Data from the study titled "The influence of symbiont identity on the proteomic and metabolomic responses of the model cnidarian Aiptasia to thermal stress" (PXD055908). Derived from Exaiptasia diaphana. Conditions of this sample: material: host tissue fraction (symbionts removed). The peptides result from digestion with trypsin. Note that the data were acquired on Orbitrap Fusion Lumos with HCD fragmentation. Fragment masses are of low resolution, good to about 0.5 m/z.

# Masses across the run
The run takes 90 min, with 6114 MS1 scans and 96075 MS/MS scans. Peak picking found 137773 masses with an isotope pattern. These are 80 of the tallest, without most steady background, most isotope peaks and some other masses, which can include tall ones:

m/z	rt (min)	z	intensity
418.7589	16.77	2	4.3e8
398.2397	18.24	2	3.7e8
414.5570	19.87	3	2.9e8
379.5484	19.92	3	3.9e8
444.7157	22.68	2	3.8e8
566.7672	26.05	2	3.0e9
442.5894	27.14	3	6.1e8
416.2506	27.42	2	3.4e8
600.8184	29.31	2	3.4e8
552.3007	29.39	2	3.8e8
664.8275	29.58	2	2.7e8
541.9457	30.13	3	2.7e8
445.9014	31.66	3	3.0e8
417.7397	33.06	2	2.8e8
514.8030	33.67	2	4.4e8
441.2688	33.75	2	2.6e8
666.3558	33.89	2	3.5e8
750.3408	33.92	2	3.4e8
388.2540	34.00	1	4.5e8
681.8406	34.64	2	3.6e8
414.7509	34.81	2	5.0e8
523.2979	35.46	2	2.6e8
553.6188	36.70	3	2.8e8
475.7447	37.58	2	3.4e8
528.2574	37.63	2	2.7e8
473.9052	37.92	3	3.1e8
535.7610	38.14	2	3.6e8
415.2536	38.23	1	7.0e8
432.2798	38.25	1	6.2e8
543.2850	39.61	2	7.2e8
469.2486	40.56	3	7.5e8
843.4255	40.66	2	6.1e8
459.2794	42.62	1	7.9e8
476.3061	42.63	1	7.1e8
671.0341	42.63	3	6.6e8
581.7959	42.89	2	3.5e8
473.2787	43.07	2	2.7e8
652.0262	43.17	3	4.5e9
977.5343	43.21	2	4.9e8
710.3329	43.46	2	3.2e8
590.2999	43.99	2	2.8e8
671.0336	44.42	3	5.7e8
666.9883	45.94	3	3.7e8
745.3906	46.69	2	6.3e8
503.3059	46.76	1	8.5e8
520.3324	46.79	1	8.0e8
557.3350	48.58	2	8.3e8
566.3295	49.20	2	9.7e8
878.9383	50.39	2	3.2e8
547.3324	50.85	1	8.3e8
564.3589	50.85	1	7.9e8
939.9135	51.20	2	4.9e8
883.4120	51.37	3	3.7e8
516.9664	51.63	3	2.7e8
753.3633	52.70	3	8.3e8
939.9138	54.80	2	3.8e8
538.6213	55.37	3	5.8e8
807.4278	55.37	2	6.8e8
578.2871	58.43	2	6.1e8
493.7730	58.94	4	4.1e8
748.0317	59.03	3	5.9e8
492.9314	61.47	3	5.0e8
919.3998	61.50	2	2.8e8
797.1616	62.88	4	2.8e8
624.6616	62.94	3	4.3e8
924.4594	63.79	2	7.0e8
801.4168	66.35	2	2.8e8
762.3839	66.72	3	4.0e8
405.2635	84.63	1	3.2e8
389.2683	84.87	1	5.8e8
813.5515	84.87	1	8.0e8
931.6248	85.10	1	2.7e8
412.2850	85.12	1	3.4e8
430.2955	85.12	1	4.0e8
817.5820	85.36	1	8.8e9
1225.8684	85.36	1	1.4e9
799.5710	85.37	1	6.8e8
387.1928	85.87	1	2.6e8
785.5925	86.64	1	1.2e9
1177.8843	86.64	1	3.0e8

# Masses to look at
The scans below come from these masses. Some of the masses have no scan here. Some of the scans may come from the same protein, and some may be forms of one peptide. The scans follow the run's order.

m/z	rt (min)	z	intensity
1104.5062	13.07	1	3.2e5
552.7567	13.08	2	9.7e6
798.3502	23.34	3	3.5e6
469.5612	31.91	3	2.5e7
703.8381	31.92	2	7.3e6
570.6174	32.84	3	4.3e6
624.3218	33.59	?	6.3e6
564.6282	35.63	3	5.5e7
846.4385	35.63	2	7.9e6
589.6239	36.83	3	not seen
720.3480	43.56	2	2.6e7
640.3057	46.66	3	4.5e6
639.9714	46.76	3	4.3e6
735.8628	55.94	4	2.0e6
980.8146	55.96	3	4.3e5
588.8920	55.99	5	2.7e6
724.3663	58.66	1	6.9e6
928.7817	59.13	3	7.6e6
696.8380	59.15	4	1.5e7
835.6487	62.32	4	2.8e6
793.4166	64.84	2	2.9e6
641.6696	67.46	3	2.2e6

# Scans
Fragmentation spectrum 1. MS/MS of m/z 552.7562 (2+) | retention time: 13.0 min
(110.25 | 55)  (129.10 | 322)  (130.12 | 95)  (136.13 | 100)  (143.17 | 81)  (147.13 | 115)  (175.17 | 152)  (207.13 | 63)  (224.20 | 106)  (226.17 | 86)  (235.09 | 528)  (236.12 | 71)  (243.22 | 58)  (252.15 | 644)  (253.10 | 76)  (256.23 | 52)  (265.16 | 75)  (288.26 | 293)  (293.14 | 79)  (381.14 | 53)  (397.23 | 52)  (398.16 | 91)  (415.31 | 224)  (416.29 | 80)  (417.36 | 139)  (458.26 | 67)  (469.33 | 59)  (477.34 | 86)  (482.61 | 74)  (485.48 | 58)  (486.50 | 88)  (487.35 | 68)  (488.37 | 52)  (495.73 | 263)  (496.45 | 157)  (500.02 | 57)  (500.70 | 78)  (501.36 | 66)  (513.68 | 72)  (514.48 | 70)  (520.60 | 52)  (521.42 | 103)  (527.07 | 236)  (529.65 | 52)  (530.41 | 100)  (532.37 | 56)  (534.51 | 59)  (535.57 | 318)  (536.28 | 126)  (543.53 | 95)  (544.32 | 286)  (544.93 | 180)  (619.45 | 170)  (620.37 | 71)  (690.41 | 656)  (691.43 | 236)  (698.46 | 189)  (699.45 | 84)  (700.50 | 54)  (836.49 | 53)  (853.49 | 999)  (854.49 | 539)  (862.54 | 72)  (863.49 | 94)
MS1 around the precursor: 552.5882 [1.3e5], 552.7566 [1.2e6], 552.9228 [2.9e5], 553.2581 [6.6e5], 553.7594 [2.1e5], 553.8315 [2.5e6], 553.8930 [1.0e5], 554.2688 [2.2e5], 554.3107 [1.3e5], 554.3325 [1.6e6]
Labelled peaks: 175.17 [y1], 288.26 [y2], 417.36 [y3], 532.37 [y4], 619.45 [y5], 690.41 [y6], 853.49 [y7], 495.73 [y8 2+], 252.15 [b2], 415.31 [b3], 836.49 [y7-NH3], 235.09 [b2-NH3], 397.23 [b3-H2O], 398.16 [b3-NH3], 469.33 [b4-NH3], 224.20 [a2], 458.26 [a4], 110.25 [H immonium], 136.13 [Y immonium], 416.29 [b3 iso1], 620.37 [y5 iso1], 691.43 [y6 iso1], 854.49 [y7 iso1]
Proposed peptide: NHYASDEIR (high, 99%)

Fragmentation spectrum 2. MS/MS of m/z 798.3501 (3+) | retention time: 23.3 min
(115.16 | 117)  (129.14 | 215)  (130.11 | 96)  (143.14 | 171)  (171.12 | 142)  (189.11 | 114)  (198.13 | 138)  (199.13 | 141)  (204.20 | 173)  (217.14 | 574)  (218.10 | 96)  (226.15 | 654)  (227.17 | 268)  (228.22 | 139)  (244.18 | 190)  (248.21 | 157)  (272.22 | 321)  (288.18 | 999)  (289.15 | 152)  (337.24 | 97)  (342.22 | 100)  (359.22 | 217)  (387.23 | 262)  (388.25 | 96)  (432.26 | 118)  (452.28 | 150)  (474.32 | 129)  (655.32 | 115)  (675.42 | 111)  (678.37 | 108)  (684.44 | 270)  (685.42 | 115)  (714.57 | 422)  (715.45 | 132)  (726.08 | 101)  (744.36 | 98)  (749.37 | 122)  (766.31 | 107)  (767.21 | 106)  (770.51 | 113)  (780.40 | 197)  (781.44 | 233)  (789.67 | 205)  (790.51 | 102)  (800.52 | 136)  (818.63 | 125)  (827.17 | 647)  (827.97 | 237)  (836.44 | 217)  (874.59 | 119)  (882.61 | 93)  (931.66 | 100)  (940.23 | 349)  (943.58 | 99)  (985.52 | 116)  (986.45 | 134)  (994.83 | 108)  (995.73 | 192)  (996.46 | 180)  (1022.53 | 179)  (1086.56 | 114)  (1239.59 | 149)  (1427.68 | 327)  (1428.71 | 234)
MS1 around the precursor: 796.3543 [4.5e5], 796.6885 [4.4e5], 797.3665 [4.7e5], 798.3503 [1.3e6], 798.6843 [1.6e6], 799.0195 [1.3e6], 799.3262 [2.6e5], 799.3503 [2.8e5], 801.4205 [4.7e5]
Labelled peaks: 204.20 [y2], 432.26 [y4], 684.44 [y6], 985.52 [y9], 1086.56 [y10], 1427.68 [y13], 714.57 [y13 2+], 827.17 [y15 2+], 940.23 [y17 2+], 217.14 [b2], 288.18 [b3], 387.23 [b4], 129.14 [y1-H2O], 781.44 [y7-H2O], 882.61 [y16-H2O 2+], 199.13 [b2-H2O], 189.11 [a2], 359.22 [a4], 388.25 [b4 iso1], 685.42 [y6 iso1], 1428.71 [y13 iso1]
Proposed peptide: SEAVQPEPQPDETGEDHDVEGK (high, 99%)

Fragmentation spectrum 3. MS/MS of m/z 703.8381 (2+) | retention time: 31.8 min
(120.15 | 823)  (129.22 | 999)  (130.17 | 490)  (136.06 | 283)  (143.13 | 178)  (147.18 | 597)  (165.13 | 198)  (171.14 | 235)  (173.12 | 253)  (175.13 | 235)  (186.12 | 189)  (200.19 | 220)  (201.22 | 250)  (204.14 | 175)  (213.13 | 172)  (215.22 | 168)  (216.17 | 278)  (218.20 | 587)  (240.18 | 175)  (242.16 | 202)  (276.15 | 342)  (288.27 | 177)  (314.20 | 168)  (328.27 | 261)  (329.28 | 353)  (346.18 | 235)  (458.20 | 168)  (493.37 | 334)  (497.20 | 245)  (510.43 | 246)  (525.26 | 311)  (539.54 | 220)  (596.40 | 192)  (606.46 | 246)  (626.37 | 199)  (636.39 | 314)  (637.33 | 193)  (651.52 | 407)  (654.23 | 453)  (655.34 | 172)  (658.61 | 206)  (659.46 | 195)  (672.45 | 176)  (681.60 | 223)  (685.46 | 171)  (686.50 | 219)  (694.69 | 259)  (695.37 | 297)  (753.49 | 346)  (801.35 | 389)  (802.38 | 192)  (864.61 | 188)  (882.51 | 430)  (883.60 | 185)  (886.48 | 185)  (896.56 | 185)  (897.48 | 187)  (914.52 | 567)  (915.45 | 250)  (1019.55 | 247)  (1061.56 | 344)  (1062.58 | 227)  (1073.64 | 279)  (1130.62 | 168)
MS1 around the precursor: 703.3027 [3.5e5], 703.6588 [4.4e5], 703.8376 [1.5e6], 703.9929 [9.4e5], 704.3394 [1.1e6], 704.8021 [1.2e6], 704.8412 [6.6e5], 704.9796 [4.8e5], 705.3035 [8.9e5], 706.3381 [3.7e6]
Labelled peaks: 147.18 [y1], 218.20 [y2], 346.18 [y3], 493.37 [y4], 606.46 [y5], 753.49 [y6], 882.51 [y7], 1019.55 [y8], 510.43 [y8 2+], 596.40 [y10 2+], 216.17 [b2], 525.26 [b5], 654.23 [b6], 801.35 [b7], 914.52 [b8], 1061.56 [b9], 129.22 [y1-H2O], 200.19 [y2-H2O], 201.22 [y2-NH3], 328.27 [y3-H2O], 314.20 [b3-NH3], 897.48 [b8-NH3], 497.20 [a5], 886.48 [a8], 120.15 [F immonium], 655.34 [b6 iso1], 802.38 [b7 iso1], 883.60 [y7 iso1], 915.45 [b8 iso1], 1062.58 [b9 iso1]
Proposed peptide: TNDGHEFLFQAK (high, 99%)

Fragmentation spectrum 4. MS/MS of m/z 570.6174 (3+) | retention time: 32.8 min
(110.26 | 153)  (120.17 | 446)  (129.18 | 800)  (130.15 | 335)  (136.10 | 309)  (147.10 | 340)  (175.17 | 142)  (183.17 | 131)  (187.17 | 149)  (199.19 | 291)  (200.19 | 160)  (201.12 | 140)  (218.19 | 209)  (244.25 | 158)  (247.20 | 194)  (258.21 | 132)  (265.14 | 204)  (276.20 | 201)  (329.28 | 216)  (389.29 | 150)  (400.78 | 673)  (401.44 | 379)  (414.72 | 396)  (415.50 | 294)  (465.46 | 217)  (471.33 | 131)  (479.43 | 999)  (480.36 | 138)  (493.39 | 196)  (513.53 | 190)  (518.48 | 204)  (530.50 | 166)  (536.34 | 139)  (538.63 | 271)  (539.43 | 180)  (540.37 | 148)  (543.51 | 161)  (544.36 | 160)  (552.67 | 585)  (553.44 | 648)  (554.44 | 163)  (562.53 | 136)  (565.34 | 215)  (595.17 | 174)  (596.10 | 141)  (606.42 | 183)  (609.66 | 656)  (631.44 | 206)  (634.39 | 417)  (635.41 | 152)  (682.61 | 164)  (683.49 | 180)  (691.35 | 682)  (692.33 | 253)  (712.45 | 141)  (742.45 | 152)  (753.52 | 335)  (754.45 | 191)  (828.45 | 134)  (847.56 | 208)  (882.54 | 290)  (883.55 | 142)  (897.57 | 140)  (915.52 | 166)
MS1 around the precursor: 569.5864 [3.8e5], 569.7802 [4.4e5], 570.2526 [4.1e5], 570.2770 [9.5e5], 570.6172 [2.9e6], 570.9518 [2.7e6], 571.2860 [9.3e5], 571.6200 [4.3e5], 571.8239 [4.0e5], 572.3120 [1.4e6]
Compared with scan 3, this peptide measures about 303.17 Da heavier. Recurring here: scan 3's y1, y2, y4, y5, y6 and y7. Moved by the same mass: scan 3's b5 to 828.45 (b7 here).
Labelled peaks: 147.10 [y1], 218.19 [y2], 493.39 [y4], 247.20 [y4 2+], 606.42 [y5], 753.52 [y6], 882.54 [y7], 634.39 [b5], 691.35 [b6], 828.45 [b7], 414.72 [b7 2+], 479.43 [b8 2+], 552.67 [b9 2+], 609.66 [b10 2+], 129.18 [y1-H2O], 329.28 [y3-NH3], 276.20 [a2], 120.17 [F immonium], 635.41 [b5 iso1], 692.33 [b6 iso1], 754.45 [y6 iso1], 883.55 [y7 iso1]
Proposed peptide: FRTNDGHEFLFQAK (high, 99%)

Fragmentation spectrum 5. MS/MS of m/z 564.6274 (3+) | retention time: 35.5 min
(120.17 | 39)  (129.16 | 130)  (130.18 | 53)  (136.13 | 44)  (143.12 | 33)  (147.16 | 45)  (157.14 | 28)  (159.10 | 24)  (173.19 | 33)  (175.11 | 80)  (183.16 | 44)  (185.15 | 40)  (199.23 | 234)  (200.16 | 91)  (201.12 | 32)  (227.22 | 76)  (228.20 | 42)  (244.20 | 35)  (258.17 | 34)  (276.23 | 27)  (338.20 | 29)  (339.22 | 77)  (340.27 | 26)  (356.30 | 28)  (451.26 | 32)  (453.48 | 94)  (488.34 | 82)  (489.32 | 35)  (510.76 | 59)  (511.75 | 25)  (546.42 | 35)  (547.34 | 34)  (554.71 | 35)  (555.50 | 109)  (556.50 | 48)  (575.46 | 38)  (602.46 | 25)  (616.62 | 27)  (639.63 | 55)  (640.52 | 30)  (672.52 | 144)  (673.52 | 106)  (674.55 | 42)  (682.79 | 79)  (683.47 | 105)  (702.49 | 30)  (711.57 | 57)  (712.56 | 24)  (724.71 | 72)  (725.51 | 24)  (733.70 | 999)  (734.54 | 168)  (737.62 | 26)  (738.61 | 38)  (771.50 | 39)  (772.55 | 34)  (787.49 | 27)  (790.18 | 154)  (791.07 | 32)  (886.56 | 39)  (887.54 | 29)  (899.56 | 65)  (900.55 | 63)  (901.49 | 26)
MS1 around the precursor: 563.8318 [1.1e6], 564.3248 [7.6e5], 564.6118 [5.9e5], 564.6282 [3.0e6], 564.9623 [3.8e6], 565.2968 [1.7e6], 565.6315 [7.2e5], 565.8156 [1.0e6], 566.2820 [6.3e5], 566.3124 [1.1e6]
Labelled peaks: 175.11 [y1], 488.34 [y4], 602.46 [y5], 453.48 [y7 2+], 510.76 [y8 2+], 575.46 [y9 2+], 733.70 [y12 2+], 790.18 [y13 2+], 227.22 [b2], 672.52 [b6], 787.49 [b7], 199.23 [a2], 120.17 [F immonium], 489.32 [y4 iso1]
Proposed peptide: LITSQEDRFNALER (high, 99%)

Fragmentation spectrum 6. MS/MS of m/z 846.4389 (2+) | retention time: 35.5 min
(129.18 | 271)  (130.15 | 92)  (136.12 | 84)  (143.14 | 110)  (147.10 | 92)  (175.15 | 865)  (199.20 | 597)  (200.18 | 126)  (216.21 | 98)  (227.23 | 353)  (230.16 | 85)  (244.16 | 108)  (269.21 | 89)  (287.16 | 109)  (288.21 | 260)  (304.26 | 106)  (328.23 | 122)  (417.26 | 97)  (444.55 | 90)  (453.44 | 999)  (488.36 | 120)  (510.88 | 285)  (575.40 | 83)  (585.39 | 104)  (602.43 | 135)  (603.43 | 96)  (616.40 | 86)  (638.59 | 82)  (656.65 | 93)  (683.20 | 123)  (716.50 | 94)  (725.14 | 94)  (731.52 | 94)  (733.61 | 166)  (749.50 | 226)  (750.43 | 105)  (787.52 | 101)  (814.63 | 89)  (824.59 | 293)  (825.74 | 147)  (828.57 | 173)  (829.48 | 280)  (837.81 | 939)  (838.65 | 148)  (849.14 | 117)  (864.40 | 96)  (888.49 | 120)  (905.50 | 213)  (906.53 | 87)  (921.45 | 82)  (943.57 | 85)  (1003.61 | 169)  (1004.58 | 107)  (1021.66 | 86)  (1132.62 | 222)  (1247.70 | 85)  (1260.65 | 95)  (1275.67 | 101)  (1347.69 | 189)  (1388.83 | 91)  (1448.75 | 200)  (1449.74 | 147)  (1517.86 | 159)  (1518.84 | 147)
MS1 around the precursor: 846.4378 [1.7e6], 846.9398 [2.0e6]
Same neutral mass as scan 5, at another charge and at about the same time. Shared peaks include scan 5's b7, y1, y4, y5, y7 2+, y8 2+, y9 2+ and y12 2+.
Labelled peaks: 175.15 [y1], 304.26 [y2], 417.26 [y3], 488.36 [y4], 602.43 [y5], 749.50 [y6], 905.50 [y7], 453.44 [y7 2+], 510.88 [y8 2+], 575.40 [y9 2+], 733.61 [y12 2+], 227.23 [b2], 328.23 [b3], 787.52 [b7], 943.57 [b8], 1275.67 [b11], 1388.83 [b12], 1517.86 [b13], 287.16 [y2-NH3], 585.39 [y5-NH3], 731.52 [y6-H2O], 1003.61 [y8-NH3], 1132.62 [y9-NH3], 1260.65 [y10-NH3], 1347.69 [y11-NH3], 1448.75 [y12-NH3], 199.20 [a2], 1247.70 [a11], 837.81 [precursor-H2O 2+], 750.43 [y6 iso1], 906.53 [y7 iso1], 1004.58 [y8-NH3 iso1], 1449.74 [y12-NH3 iso1], 1518.84 [b13 iso1]
Proposed peptide: LITSQEDRFNALER (high, 99%)

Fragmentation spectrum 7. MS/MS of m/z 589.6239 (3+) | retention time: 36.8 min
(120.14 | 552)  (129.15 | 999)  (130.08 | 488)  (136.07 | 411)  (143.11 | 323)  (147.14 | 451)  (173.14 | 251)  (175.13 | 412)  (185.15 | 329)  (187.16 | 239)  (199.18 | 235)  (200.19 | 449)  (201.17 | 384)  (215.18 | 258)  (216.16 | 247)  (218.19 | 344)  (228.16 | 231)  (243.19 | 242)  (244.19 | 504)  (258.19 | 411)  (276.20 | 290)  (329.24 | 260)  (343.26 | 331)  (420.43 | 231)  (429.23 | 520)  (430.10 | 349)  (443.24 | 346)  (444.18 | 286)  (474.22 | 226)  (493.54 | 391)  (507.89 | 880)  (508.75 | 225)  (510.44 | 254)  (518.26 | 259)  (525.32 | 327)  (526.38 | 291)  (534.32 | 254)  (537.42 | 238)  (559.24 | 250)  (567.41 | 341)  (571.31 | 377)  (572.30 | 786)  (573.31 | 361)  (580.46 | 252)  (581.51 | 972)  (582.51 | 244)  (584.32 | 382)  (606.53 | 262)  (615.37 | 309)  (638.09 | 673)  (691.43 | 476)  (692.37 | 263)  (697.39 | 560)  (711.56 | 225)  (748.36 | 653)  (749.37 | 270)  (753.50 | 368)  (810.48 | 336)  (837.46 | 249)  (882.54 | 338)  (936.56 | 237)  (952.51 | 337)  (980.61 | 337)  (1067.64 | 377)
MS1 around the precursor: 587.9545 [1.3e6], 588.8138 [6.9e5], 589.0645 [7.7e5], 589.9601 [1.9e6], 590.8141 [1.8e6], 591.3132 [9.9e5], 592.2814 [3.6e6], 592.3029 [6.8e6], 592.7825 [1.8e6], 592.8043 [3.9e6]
Compared with scan 4, the neutral mass is about 57.02 Da heavier. The peaks in common include scan 4's y1, y2, y5, y6 and y7. Moved by the same mass, divided by the ion's charge: scan 4's b5 to 691.43, b6 to 748.36, b7 2+ to 443.24, b8 2+ to 507.89, b9 2+ to 581.51.
Labelled peaks: 147.14 [y1], 218.19 [y2], 606.53 [y5], 753.50 [y6], 882.54 [y7], 510.44 [y8 2+], 691.43 [b5], 748.36 [b6], 443.24 [b7 2+], 507.89 [b8 2+], 581.51 [b9 2+], 638.09 [b10 2+], 711.56 [b11 2+], 129.15 [y1-H2O], 200.19 [y2-H2O], 329.24 [y3-NH3], 343.26 [b2-H2O], 559.24 [b4-NH3], 120.14 [F immonium], 692.37 [b5 iso1], 749.37 [b6 iso1]
Proposed peptide: [Carbamidomethyl]-FRTNDGHEFLFQAK (medium, 70%) or something else (very low, 30%)

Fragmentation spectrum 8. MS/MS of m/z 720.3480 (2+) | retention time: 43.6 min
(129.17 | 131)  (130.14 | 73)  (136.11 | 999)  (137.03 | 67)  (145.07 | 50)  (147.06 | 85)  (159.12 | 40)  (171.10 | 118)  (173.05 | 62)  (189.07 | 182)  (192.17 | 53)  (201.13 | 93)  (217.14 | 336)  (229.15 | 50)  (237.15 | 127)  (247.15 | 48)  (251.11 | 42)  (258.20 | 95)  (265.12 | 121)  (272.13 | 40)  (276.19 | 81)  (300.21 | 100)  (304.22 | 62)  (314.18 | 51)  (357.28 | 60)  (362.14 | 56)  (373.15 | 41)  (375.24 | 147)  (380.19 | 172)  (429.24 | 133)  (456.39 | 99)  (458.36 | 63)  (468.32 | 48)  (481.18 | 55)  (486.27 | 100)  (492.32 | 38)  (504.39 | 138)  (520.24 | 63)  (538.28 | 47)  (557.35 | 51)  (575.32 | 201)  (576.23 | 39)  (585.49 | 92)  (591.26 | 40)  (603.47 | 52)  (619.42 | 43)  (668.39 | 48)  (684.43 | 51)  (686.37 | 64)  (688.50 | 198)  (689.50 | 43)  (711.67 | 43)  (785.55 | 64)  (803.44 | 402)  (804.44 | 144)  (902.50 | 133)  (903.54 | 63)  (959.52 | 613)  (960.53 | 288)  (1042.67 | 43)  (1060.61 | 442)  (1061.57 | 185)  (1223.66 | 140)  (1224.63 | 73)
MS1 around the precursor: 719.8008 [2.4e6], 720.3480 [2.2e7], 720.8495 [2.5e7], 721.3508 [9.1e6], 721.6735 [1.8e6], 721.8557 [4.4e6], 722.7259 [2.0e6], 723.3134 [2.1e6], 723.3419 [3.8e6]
Labelled peaks: 147.06 [y1], 276.19 [y2], 375.24 [y3], 504.39 [y4], 575.32 [y5], 688.50 [y6], 803.44 [y7], 902.50 [y8], 959.52 [y9], 1060.61 [y10], 1223.66 [y11], 217.14 [b2], 380.19 [b3], 481.18 [b4], 538.28 [b5], 129.17 [y1-H2O], 258.20 [y2-H2O], 357.28 [y3-H2O], 486.27 [y4-H2O], 557.35 [y5-H2O], 785.55 [y7-H2O], 1042.67 [y10-H2O], 362.14 [b3-H2O], 520.24 [b5-H2O], 619.42 [b6-H2O], 189.07 [a2], 136.11 [Y immonium], 576.23 [y5 iso1], 689.50 [y6 iso1], 804.44 [y7 iso1], 903.54 [y8 iso1], 960.53 [y9 iso1], 1061.57 [y10 iso1], 1224.63 [y11 iso1]
Proposed peptide: TDYTGVDIAEVEK (high, 99%)

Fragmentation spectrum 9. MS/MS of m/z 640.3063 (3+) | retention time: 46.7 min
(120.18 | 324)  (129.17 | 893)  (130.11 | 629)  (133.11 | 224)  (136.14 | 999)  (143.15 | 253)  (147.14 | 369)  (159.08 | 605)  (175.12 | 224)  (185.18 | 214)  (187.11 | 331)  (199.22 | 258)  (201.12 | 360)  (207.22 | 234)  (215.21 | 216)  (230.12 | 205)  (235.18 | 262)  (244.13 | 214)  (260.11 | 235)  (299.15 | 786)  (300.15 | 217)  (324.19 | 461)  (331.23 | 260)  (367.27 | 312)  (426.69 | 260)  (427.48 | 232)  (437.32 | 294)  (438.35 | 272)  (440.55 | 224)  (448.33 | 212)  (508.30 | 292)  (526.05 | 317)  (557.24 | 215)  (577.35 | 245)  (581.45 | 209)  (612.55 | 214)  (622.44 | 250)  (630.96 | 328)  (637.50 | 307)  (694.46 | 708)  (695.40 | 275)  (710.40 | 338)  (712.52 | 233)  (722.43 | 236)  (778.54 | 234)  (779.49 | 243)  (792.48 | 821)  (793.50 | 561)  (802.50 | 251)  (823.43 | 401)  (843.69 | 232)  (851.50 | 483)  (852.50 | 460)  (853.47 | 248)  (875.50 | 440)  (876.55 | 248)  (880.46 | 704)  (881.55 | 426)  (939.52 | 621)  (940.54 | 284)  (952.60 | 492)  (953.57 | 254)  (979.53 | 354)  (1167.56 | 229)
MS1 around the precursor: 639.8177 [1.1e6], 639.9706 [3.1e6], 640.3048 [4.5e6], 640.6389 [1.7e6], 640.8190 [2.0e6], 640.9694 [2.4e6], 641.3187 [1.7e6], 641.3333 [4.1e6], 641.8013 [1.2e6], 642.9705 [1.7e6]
Labelled peaks: 147.14 [y1], 260.11 [y2], 448.33 [y4], 577.35 [y5], 792.48 [y7], 939.52 [y8], 187.11 [b2], 324.19 [b3], 437.32 [b4], 508.30 [b5], 637.50 [b6], 694.46 [b7], 880.46 [b8], 979.53 [b9], 779.49 [b14 2+], 129.17 [y1-H2O], 159.08 [W immonium], 695.40 [b7 iso1], 881.55 [b8 iso1], 940.54 [y8 iso1]
Proposed peptide: DAHLAEGWVM[Oxidation]SQESTLK selected as M+1 (high, 99%)

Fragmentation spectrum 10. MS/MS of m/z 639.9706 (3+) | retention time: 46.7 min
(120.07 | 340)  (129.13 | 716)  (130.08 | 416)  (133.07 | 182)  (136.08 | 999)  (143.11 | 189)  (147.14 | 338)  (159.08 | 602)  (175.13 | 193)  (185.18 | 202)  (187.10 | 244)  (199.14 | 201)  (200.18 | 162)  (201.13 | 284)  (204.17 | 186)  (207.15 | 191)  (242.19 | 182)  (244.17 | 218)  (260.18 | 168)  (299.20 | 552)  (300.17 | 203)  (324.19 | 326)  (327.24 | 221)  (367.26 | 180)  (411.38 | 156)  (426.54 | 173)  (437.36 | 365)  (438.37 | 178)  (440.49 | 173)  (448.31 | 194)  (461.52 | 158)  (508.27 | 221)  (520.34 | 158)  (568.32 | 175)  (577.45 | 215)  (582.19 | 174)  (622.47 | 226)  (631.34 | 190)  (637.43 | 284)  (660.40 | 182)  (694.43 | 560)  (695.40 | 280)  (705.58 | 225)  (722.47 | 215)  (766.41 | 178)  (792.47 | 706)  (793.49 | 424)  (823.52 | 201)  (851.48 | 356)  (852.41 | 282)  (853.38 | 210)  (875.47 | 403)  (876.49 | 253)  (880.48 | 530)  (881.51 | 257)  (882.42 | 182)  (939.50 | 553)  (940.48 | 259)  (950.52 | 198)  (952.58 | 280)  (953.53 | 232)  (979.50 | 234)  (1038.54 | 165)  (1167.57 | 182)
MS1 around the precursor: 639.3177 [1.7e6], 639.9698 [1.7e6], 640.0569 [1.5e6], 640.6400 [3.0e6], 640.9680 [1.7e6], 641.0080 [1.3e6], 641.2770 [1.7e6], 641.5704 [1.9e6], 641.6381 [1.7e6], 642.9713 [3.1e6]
Labelled peaks: 147.14 [y1], 260.18 [y2], 448.31 [y4], 577.45 [y5], 705.58 [y6], 792.47 [y7], 939.50 [y8], 1038.54 [y9], 187.10 [b2], 324.19 [b3], 437.36 [b4], 508.27 [b5], 637.43 [b6], 694.43 [b7], 880.48 [b8], 979.50 [b9], 129.13 [y1-H2O], 242.19 [y2-H2O], 695.40 [b7 iso1], 793.49 [y7 iso1], 881.51 [b8 iso1], 940.48 [y8 iso1]
Proposed peptide: DAHLAEGWVM[Oxidation]SQESTLK (high, 99%)

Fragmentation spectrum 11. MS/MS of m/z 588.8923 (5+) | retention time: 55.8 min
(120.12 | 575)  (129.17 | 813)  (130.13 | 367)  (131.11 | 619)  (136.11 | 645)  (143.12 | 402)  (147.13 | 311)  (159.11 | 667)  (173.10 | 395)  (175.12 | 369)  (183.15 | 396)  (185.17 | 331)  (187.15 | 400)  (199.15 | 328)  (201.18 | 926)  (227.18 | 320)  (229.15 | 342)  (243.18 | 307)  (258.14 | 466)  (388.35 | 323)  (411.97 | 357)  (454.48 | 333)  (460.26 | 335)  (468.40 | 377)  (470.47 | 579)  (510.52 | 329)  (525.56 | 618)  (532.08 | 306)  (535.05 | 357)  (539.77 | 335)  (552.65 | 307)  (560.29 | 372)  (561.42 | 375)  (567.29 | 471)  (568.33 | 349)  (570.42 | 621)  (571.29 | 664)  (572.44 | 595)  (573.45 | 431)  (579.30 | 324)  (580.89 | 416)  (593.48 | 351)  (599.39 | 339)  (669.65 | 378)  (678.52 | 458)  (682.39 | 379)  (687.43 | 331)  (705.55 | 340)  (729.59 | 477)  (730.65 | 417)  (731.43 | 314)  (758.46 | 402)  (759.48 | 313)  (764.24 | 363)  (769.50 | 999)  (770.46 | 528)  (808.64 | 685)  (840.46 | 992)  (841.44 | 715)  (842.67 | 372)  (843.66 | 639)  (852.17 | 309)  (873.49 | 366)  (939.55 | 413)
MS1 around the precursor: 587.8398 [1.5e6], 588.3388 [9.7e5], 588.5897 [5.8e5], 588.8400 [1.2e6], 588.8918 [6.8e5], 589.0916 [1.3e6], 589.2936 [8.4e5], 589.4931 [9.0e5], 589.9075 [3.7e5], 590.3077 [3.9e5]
Labelled peaks: 175.12 [y1], 567.29 [y4], 682.39 [y5], 769.50 [y6], 840.46 [y7], 939.55 [y8], 159.11 [b2], 593.48 [b12 2+], 687.43 [b14 2+], 808.64 [b16 2+], 852.17 [b17 2+], 131.11 [a2], 136.11 [Y immonium], 770.46 [y6 iso1]
Proposed peptide: SASSEHPAAHPLSTLESVAEVASDYTKR (high, 99%)

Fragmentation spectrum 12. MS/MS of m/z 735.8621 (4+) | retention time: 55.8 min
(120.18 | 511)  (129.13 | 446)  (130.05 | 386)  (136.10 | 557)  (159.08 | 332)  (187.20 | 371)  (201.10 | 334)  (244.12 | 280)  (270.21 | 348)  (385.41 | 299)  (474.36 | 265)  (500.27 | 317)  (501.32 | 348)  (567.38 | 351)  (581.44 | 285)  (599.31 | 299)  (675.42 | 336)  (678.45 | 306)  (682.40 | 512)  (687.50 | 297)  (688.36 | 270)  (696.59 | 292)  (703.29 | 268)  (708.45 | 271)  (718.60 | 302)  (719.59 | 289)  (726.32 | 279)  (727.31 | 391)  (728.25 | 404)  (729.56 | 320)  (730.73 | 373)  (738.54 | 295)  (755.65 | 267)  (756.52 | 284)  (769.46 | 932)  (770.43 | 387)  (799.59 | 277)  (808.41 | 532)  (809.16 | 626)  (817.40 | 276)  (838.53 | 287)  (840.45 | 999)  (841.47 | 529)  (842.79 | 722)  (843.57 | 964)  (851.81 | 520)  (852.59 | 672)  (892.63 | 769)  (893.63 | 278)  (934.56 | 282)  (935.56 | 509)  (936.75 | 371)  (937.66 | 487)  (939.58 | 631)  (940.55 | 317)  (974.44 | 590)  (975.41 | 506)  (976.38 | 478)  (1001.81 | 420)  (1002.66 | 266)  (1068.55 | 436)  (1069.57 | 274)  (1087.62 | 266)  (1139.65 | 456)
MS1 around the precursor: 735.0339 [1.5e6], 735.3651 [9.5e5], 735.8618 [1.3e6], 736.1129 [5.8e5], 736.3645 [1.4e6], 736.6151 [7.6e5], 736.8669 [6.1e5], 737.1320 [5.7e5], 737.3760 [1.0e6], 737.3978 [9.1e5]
Same neutral mass as scan 11, in a different charge state and at about the same time. The peaks in common include scan 11's b14 2+, b16 2+, b17 2+, y4, y5, y6, y7 and y8.
Labelled peaks: 567.38 [y4], 682.40 [y5], 769.46 [y6], 385.41 [y6 2+], 840.45 [y7], 939.58 [y8], 1068.55 [y9], 1139.65 [y10], 1087.62 [y20 2+], 159.08 [b2], 599.31 [b6], 838.53 [b9], 687.50 [b14 2+], 808.41 [b16 2+], 851.81 [b17 2+], 1001.81 [b20 2+], 799.59 [b16-H2O 2+], 136.10 [Y immonium], 770.43 [y6 iso1], 841.47 [y7 iso1], 940.55 [y8 iso1], 1069.57 [y9 iso1]
Proposed peptide: SASSEHPAAHPLSTLESVAEVASDYTKR (high, 99%)

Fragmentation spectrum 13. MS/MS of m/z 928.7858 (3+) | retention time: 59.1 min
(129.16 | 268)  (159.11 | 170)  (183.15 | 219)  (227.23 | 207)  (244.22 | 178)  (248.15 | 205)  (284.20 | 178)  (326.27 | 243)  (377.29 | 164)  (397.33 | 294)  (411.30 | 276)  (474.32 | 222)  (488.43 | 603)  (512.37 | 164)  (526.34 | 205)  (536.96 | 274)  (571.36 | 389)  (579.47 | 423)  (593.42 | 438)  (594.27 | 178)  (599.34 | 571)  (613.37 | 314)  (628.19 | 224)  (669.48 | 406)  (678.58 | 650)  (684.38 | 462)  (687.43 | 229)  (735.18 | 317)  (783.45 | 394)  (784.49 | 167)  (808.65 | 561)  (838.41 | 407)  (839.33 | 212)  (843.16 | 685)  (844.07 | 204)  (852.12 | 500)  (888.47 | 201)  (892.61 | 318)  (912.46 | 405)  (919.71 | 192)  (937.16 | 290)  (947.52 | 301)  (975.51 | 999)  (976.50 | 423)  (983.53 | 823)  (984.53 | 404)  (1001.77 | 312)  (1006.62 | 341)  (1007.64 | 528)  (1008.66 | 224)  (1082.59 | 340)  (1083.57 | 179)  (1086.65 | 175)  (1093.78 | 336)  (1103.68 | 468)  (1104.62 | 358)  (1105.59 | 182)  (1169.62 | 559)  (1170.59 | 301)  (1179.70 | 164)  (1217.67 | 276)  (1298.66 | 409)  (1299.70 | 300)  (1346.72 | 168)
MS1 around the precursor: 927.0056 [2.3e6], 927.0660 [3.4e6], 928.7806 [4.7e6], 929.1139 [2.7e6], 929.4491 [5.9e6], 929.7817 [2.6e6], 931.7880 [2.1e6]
Compared with scan 12, the neutral mass is about 156.08 Da lighter. Recurring here: scan 12's b2, b6, b9, b14 2+, b16 2+, b17 2+ and b20 2+. Moved by the same mass: scan 12's y4 to 411.30 (y3 here), y5 to 526.34 (y4 here), y6 to 613.37 (y5 here), y7 to 684.38 (y6 here), y8 to 783.45 (y7 here).
Labelled peaks: 248.15 [y2], 411.30 [y3], 526.34 [y4], 613.37 [y5], 684.38 [y6], 783.45 [y7], 912.46 [y8], 983.53 [y9], 1082.59 [y10], 1169.62 [y11], 1298.66 [y12], 1093.78 [y21 2+], 159.11 [b2], 599.34 [b6], 838.41 [b9], 975.51 [b10], 488.43 [b10 2+], 536.96 [b11 2+], 593.42 [b12 2+], 687.43 [b14 2+], 808.65 [b16 2+], 852.12 [b17 2+], 937.16 [b19 2+], 1001.77 [b20 2+], 1086.65 [b22 2+], 129.16 [y1-H2O], 1217.67 [y23-H2O 2+], 892.61 [b18-H2O 2+], 784.49 [y7 iso1], 839.33 [b9 iso1], 976.50 [b10 iso1], 984.53 [y9 iso1], 1083.57 [y10 iso1], 1170.59 [y11 iso1], 1299.70 [y12 iso1]
Proposed peptide: SASSEHPAAHPLSTLESVAEVASDYTK (high, 99%)

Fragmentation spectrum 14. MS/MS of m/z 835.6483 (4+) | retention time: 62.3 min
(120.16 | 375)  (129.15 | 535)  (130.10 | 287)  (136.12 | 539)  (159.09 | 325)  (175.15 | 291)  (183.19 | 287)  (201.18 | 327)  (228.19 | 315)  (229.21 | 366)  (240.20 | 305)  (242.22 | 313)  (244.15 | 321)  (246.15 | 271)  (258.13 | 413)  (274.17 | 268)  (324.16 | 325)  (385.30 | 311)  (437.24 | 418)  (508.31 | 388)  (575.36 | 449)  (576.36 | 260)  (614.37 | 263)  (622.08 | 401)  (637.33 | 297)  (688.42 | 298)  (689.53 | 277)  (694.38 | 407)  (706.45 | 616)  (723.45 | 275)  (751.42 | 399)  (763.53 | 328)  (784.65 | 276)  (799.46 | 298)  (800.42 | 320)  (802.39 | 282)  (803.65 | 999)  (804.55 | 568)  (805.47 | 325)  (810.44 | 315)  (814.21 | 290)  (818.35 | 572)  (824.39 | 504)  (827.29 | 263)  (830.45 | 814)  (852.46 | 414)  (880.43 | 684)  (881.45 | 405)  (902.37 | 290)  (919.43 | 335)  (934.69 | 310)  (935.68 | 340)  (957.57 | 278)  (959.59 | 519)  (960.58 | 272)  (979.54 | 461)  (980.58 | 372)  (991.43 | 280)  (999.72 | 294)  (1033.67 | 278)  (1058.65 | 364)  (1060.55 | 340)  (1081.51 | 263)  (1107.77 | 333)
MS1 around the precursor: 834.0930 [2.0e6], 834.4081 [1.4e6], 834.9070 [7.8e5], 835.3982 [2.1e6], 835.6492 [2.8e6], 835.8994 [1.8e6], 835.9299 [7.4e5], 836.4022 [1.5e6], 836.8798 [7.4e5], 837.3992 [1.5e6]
Labelled peaks: 575.36 [y5], 688.42 [y6], 959.59 [y9], 1060.55 [y10], 784.65 [y14 2+], 999.72 [y18 2+], 324.16 [b3], 437.24 [b4], 508.31 [b5], 637.33 [b6], 694.38 [b7], 880.43 [b8], 979.54 [b9], 1058.65 [b19 2+], 129.15 [y1-H2O], 136.12 [Y immonium], 881.45 [b8 iso1], 960.58 [y9 iso1]
Proposed peptide: DAHLAEGWVM[Oxidation]SQESTLKTDYTGVDIAEVEK selected as M+1 (high, 98%)

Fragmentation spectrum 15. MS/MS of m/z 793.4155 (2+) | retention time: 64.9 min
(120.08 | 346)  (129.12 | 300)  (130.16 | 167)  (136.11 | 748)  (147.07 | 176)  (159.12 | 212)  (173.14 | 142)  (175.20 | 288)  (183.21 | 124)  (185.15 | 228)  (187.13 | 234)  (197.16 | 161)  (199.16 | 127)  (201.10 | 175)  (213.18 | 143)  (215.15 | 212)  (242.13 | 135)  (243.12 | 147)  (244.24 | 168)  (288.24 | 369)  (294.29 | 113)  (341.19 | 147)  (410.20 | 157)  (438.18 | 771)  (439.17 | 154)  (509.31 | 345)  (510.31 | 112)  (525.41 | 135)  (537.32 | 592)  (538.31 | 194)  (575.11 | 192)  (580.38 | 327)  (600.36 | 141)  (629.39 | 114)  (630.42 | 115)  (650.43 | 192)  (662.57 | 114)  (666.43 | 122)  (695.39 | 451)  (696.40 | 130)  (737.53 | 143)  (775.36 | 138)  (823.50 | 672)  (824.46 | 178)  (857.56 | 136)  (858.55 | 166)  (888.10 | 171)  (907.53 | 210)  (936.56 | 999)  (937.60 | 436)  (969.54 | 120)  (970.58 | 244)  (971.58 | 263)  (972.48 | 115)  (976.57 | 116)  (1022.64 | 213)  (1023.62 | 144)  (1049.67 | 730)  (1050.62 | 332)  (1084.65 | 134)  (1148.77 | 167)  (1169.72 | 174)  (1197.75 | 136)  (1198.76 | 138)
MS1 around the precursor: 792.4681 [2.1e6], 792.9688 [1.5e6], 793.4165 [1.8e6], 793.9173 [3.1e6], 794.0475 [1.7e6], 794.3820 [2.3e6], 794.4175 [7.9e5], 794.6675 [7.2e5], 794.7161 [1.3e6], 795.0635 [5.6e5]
Labelled peaks: 175.20 [y1], 288.24 [y2], 580.38 [y4], 695.39 [y5], 823.50 [y6], 936.56 [y7], 1049.67 [y8], 525.41 [y8 2+], 1148.77 [y9], 575.11 [y9 2+], 438.18 [b3], 537.32 [b4], 650.43 [b5], 1169.72 [b9], 410.20 [a3], 509.31 [a4], 136.11 [Y immonium], 439.17 [b3 iso1], 538.31 [b4 iso1], 696.40 [y5 iso1], 824.46 [y6 iso1], 937.60 [y7 iso1], 1050.62 [y8 iso1]
Proposed peptide: [Gln->pyro-Glu]-QYYVILKDYELR (high, 99%)

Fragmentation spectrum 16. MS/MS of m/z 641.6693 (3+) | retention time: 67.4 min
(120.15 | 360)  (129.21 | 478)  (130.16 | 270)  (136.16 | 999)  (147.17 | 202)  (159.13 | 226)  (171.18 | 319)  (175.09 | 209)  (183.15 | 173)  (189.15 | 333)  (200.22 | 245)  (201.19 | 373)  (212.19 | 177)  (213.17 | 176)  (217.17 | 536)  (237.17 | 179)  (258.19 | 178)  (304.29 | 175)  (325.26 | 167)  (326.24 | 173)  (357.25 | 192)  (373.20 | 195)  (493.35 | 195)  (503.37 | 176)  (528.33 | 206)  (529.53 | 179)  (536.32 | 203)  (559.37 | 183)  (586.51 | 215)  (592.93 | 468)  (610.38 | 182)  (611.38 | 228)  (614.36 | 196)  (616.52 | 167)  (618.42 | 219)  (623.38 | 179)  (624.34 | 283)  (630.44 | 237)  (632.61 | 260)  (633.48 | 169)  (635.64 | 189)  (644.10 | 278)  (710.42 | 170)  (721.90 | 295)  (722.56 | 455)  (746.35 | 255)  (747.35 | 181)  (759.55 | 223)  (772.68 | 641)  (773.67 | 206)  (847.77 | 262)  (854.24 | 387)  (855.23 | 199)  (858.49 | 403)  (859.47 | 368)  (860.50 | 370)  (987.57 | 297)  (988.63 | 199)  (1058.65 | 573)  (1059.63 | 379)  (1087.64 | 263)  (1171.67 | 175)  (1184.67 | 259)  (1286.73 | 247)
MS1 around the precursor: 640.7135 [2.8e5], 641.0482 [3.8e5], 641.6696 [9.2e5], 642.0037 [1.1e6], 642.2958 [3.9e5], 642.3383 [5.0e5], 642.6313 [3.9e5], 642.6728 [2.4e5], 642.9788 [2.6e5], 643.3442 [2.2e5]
Compared with scan 8, this peptide measures about 483.30 Da heavier. Shared peaks include that scan's b2 and y1. Moved by the same mass: scan 8's y2 to 759.55 (y6 here), y3 to 858.49 (y7 here), y4 to 987.57 (y8 here), y5 to 1058.65 (y9 here), y6 to 1171.67 (y10 here).
Labelled peaks: 147.17 [y1], 630.44 [y5], 759.55 [y6], 858.49 [y7], 987.57 [y8], 1058.65 [y9], 1171.67 [y10], 586.51 [y10 2+], 1286.73 [y11], 644.10 [y11 2+], 721.90 [y13 2+], 772.68 [y14 2+], 854.24 [y15 2+], 217.17 [b2], 129.21 [y1-H2O], 258.19 [y2-H2O], 189.15 [a2], 136.16 [Y immonium], 988.63 [y8 iso1], 1059.63 [y9 iso1]
Proposed peptide: TDYTGVDIAEVEKLLEK (high, 99%)

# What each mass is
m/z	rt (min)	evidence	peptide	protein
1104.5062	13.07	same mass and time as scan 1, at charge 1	NHYASDEIR	Spectrin beta chain (A0A913X4F3)
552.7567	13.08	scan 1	NHYASDEIR	Spectrin beta chain (A0A913X4F3)
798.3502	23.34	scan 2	SEAVQPEPQPDETGEDHDVEGK	Spectrin beta chain (A0A913X4F3)
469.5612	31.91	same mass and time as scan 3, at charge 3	TNDGHEFLFQAK	Spectrin beta chain (A0A913X4F3)
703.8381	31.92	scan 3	TNDGHEFLFQAK	Spectrin beta chain (A0A913X4F3)
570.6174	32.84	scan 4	FRTNDGHEFLFQAK	Spectrin beta chain (A0A913X4F3)
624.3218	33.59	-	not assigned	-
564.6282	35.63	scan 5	LITSQEDRFNALER	Spectrin beta chain (A0A913X4F3)
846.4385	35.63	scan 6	LITSQEDRFNALER	Spectrin beta chain (A0A913X4F3)
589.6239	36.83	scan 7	[Carbamidomethyl]-FRTNDGHEFLFQAK (uncertain)	Spectrin beta chain (A0A913X4F3), if the peptide is right
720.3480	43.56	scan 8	TDYTGVDIAEVEK	Spectrin beta chain (A0A913X4F3)
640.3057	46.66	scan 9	DAHLAEGWVM[Oxidation]SQESTLK selected as M+1	Spectrin beta chain (A0A913X4F3)
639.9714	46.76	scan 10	DAHLAEGWVM[Oxidation]SQESTLK	Spectrin beta chain (A0A913X4F3)
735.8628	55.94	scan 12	SASSEHPAAHPLSTLESVAEVASDYTKR	Spectrin beta chain (A0A913X4F3)
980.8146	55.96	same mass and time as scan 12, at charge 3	SASSEHPAAHPLSTLESVAEVASDYTKR	Spectrin beta chain (A0A913X4F3)
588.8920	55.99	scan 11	SASSEHPAAHPLSTLESVAEVASDYTKR	Spectrin beta chain (A0A913X4F3)
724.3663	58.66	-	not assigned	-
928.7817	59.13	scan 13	SASSEHPAAHPLSTLESVAEVASDYTK	Spectrin beta chain (A0A913X4F3)
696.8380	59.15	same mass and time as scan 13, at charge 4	SASSEHPAAHPLSTLESVAEVASDYTK	Spectrin beta chain (A0A913X4F3)
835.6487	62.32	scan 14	DAHLAEGWVM[Oxidation]SQESTLKTDYTGVDIAEVEK selected as M+1	Spectrin beta chain (A0A913X4F3)
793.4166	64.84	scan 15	[Gln->pyro-Glu]-QYYVILKDYELR	Spectrin beta chain (A0A913X4F3)
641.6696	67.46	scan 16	TDYTGVDIAEVEKLLEK	Spectrin beta chain (A0A913X4F3)

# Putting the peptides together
- Scans 1, 2, 3, 4, 5, 6, 8, 9, 10, 11, 12, 13, 14, 15 and 16: 12 peptides of Spectrin beta chain (A0A913X4F3). These scans cover residues 2026-2034, 2070-2103, 2110-2123, 2194-2215, 2240-2251, 2258-2285 and 2291-2304 of its 2353 residues. Scan 7 may belong here too.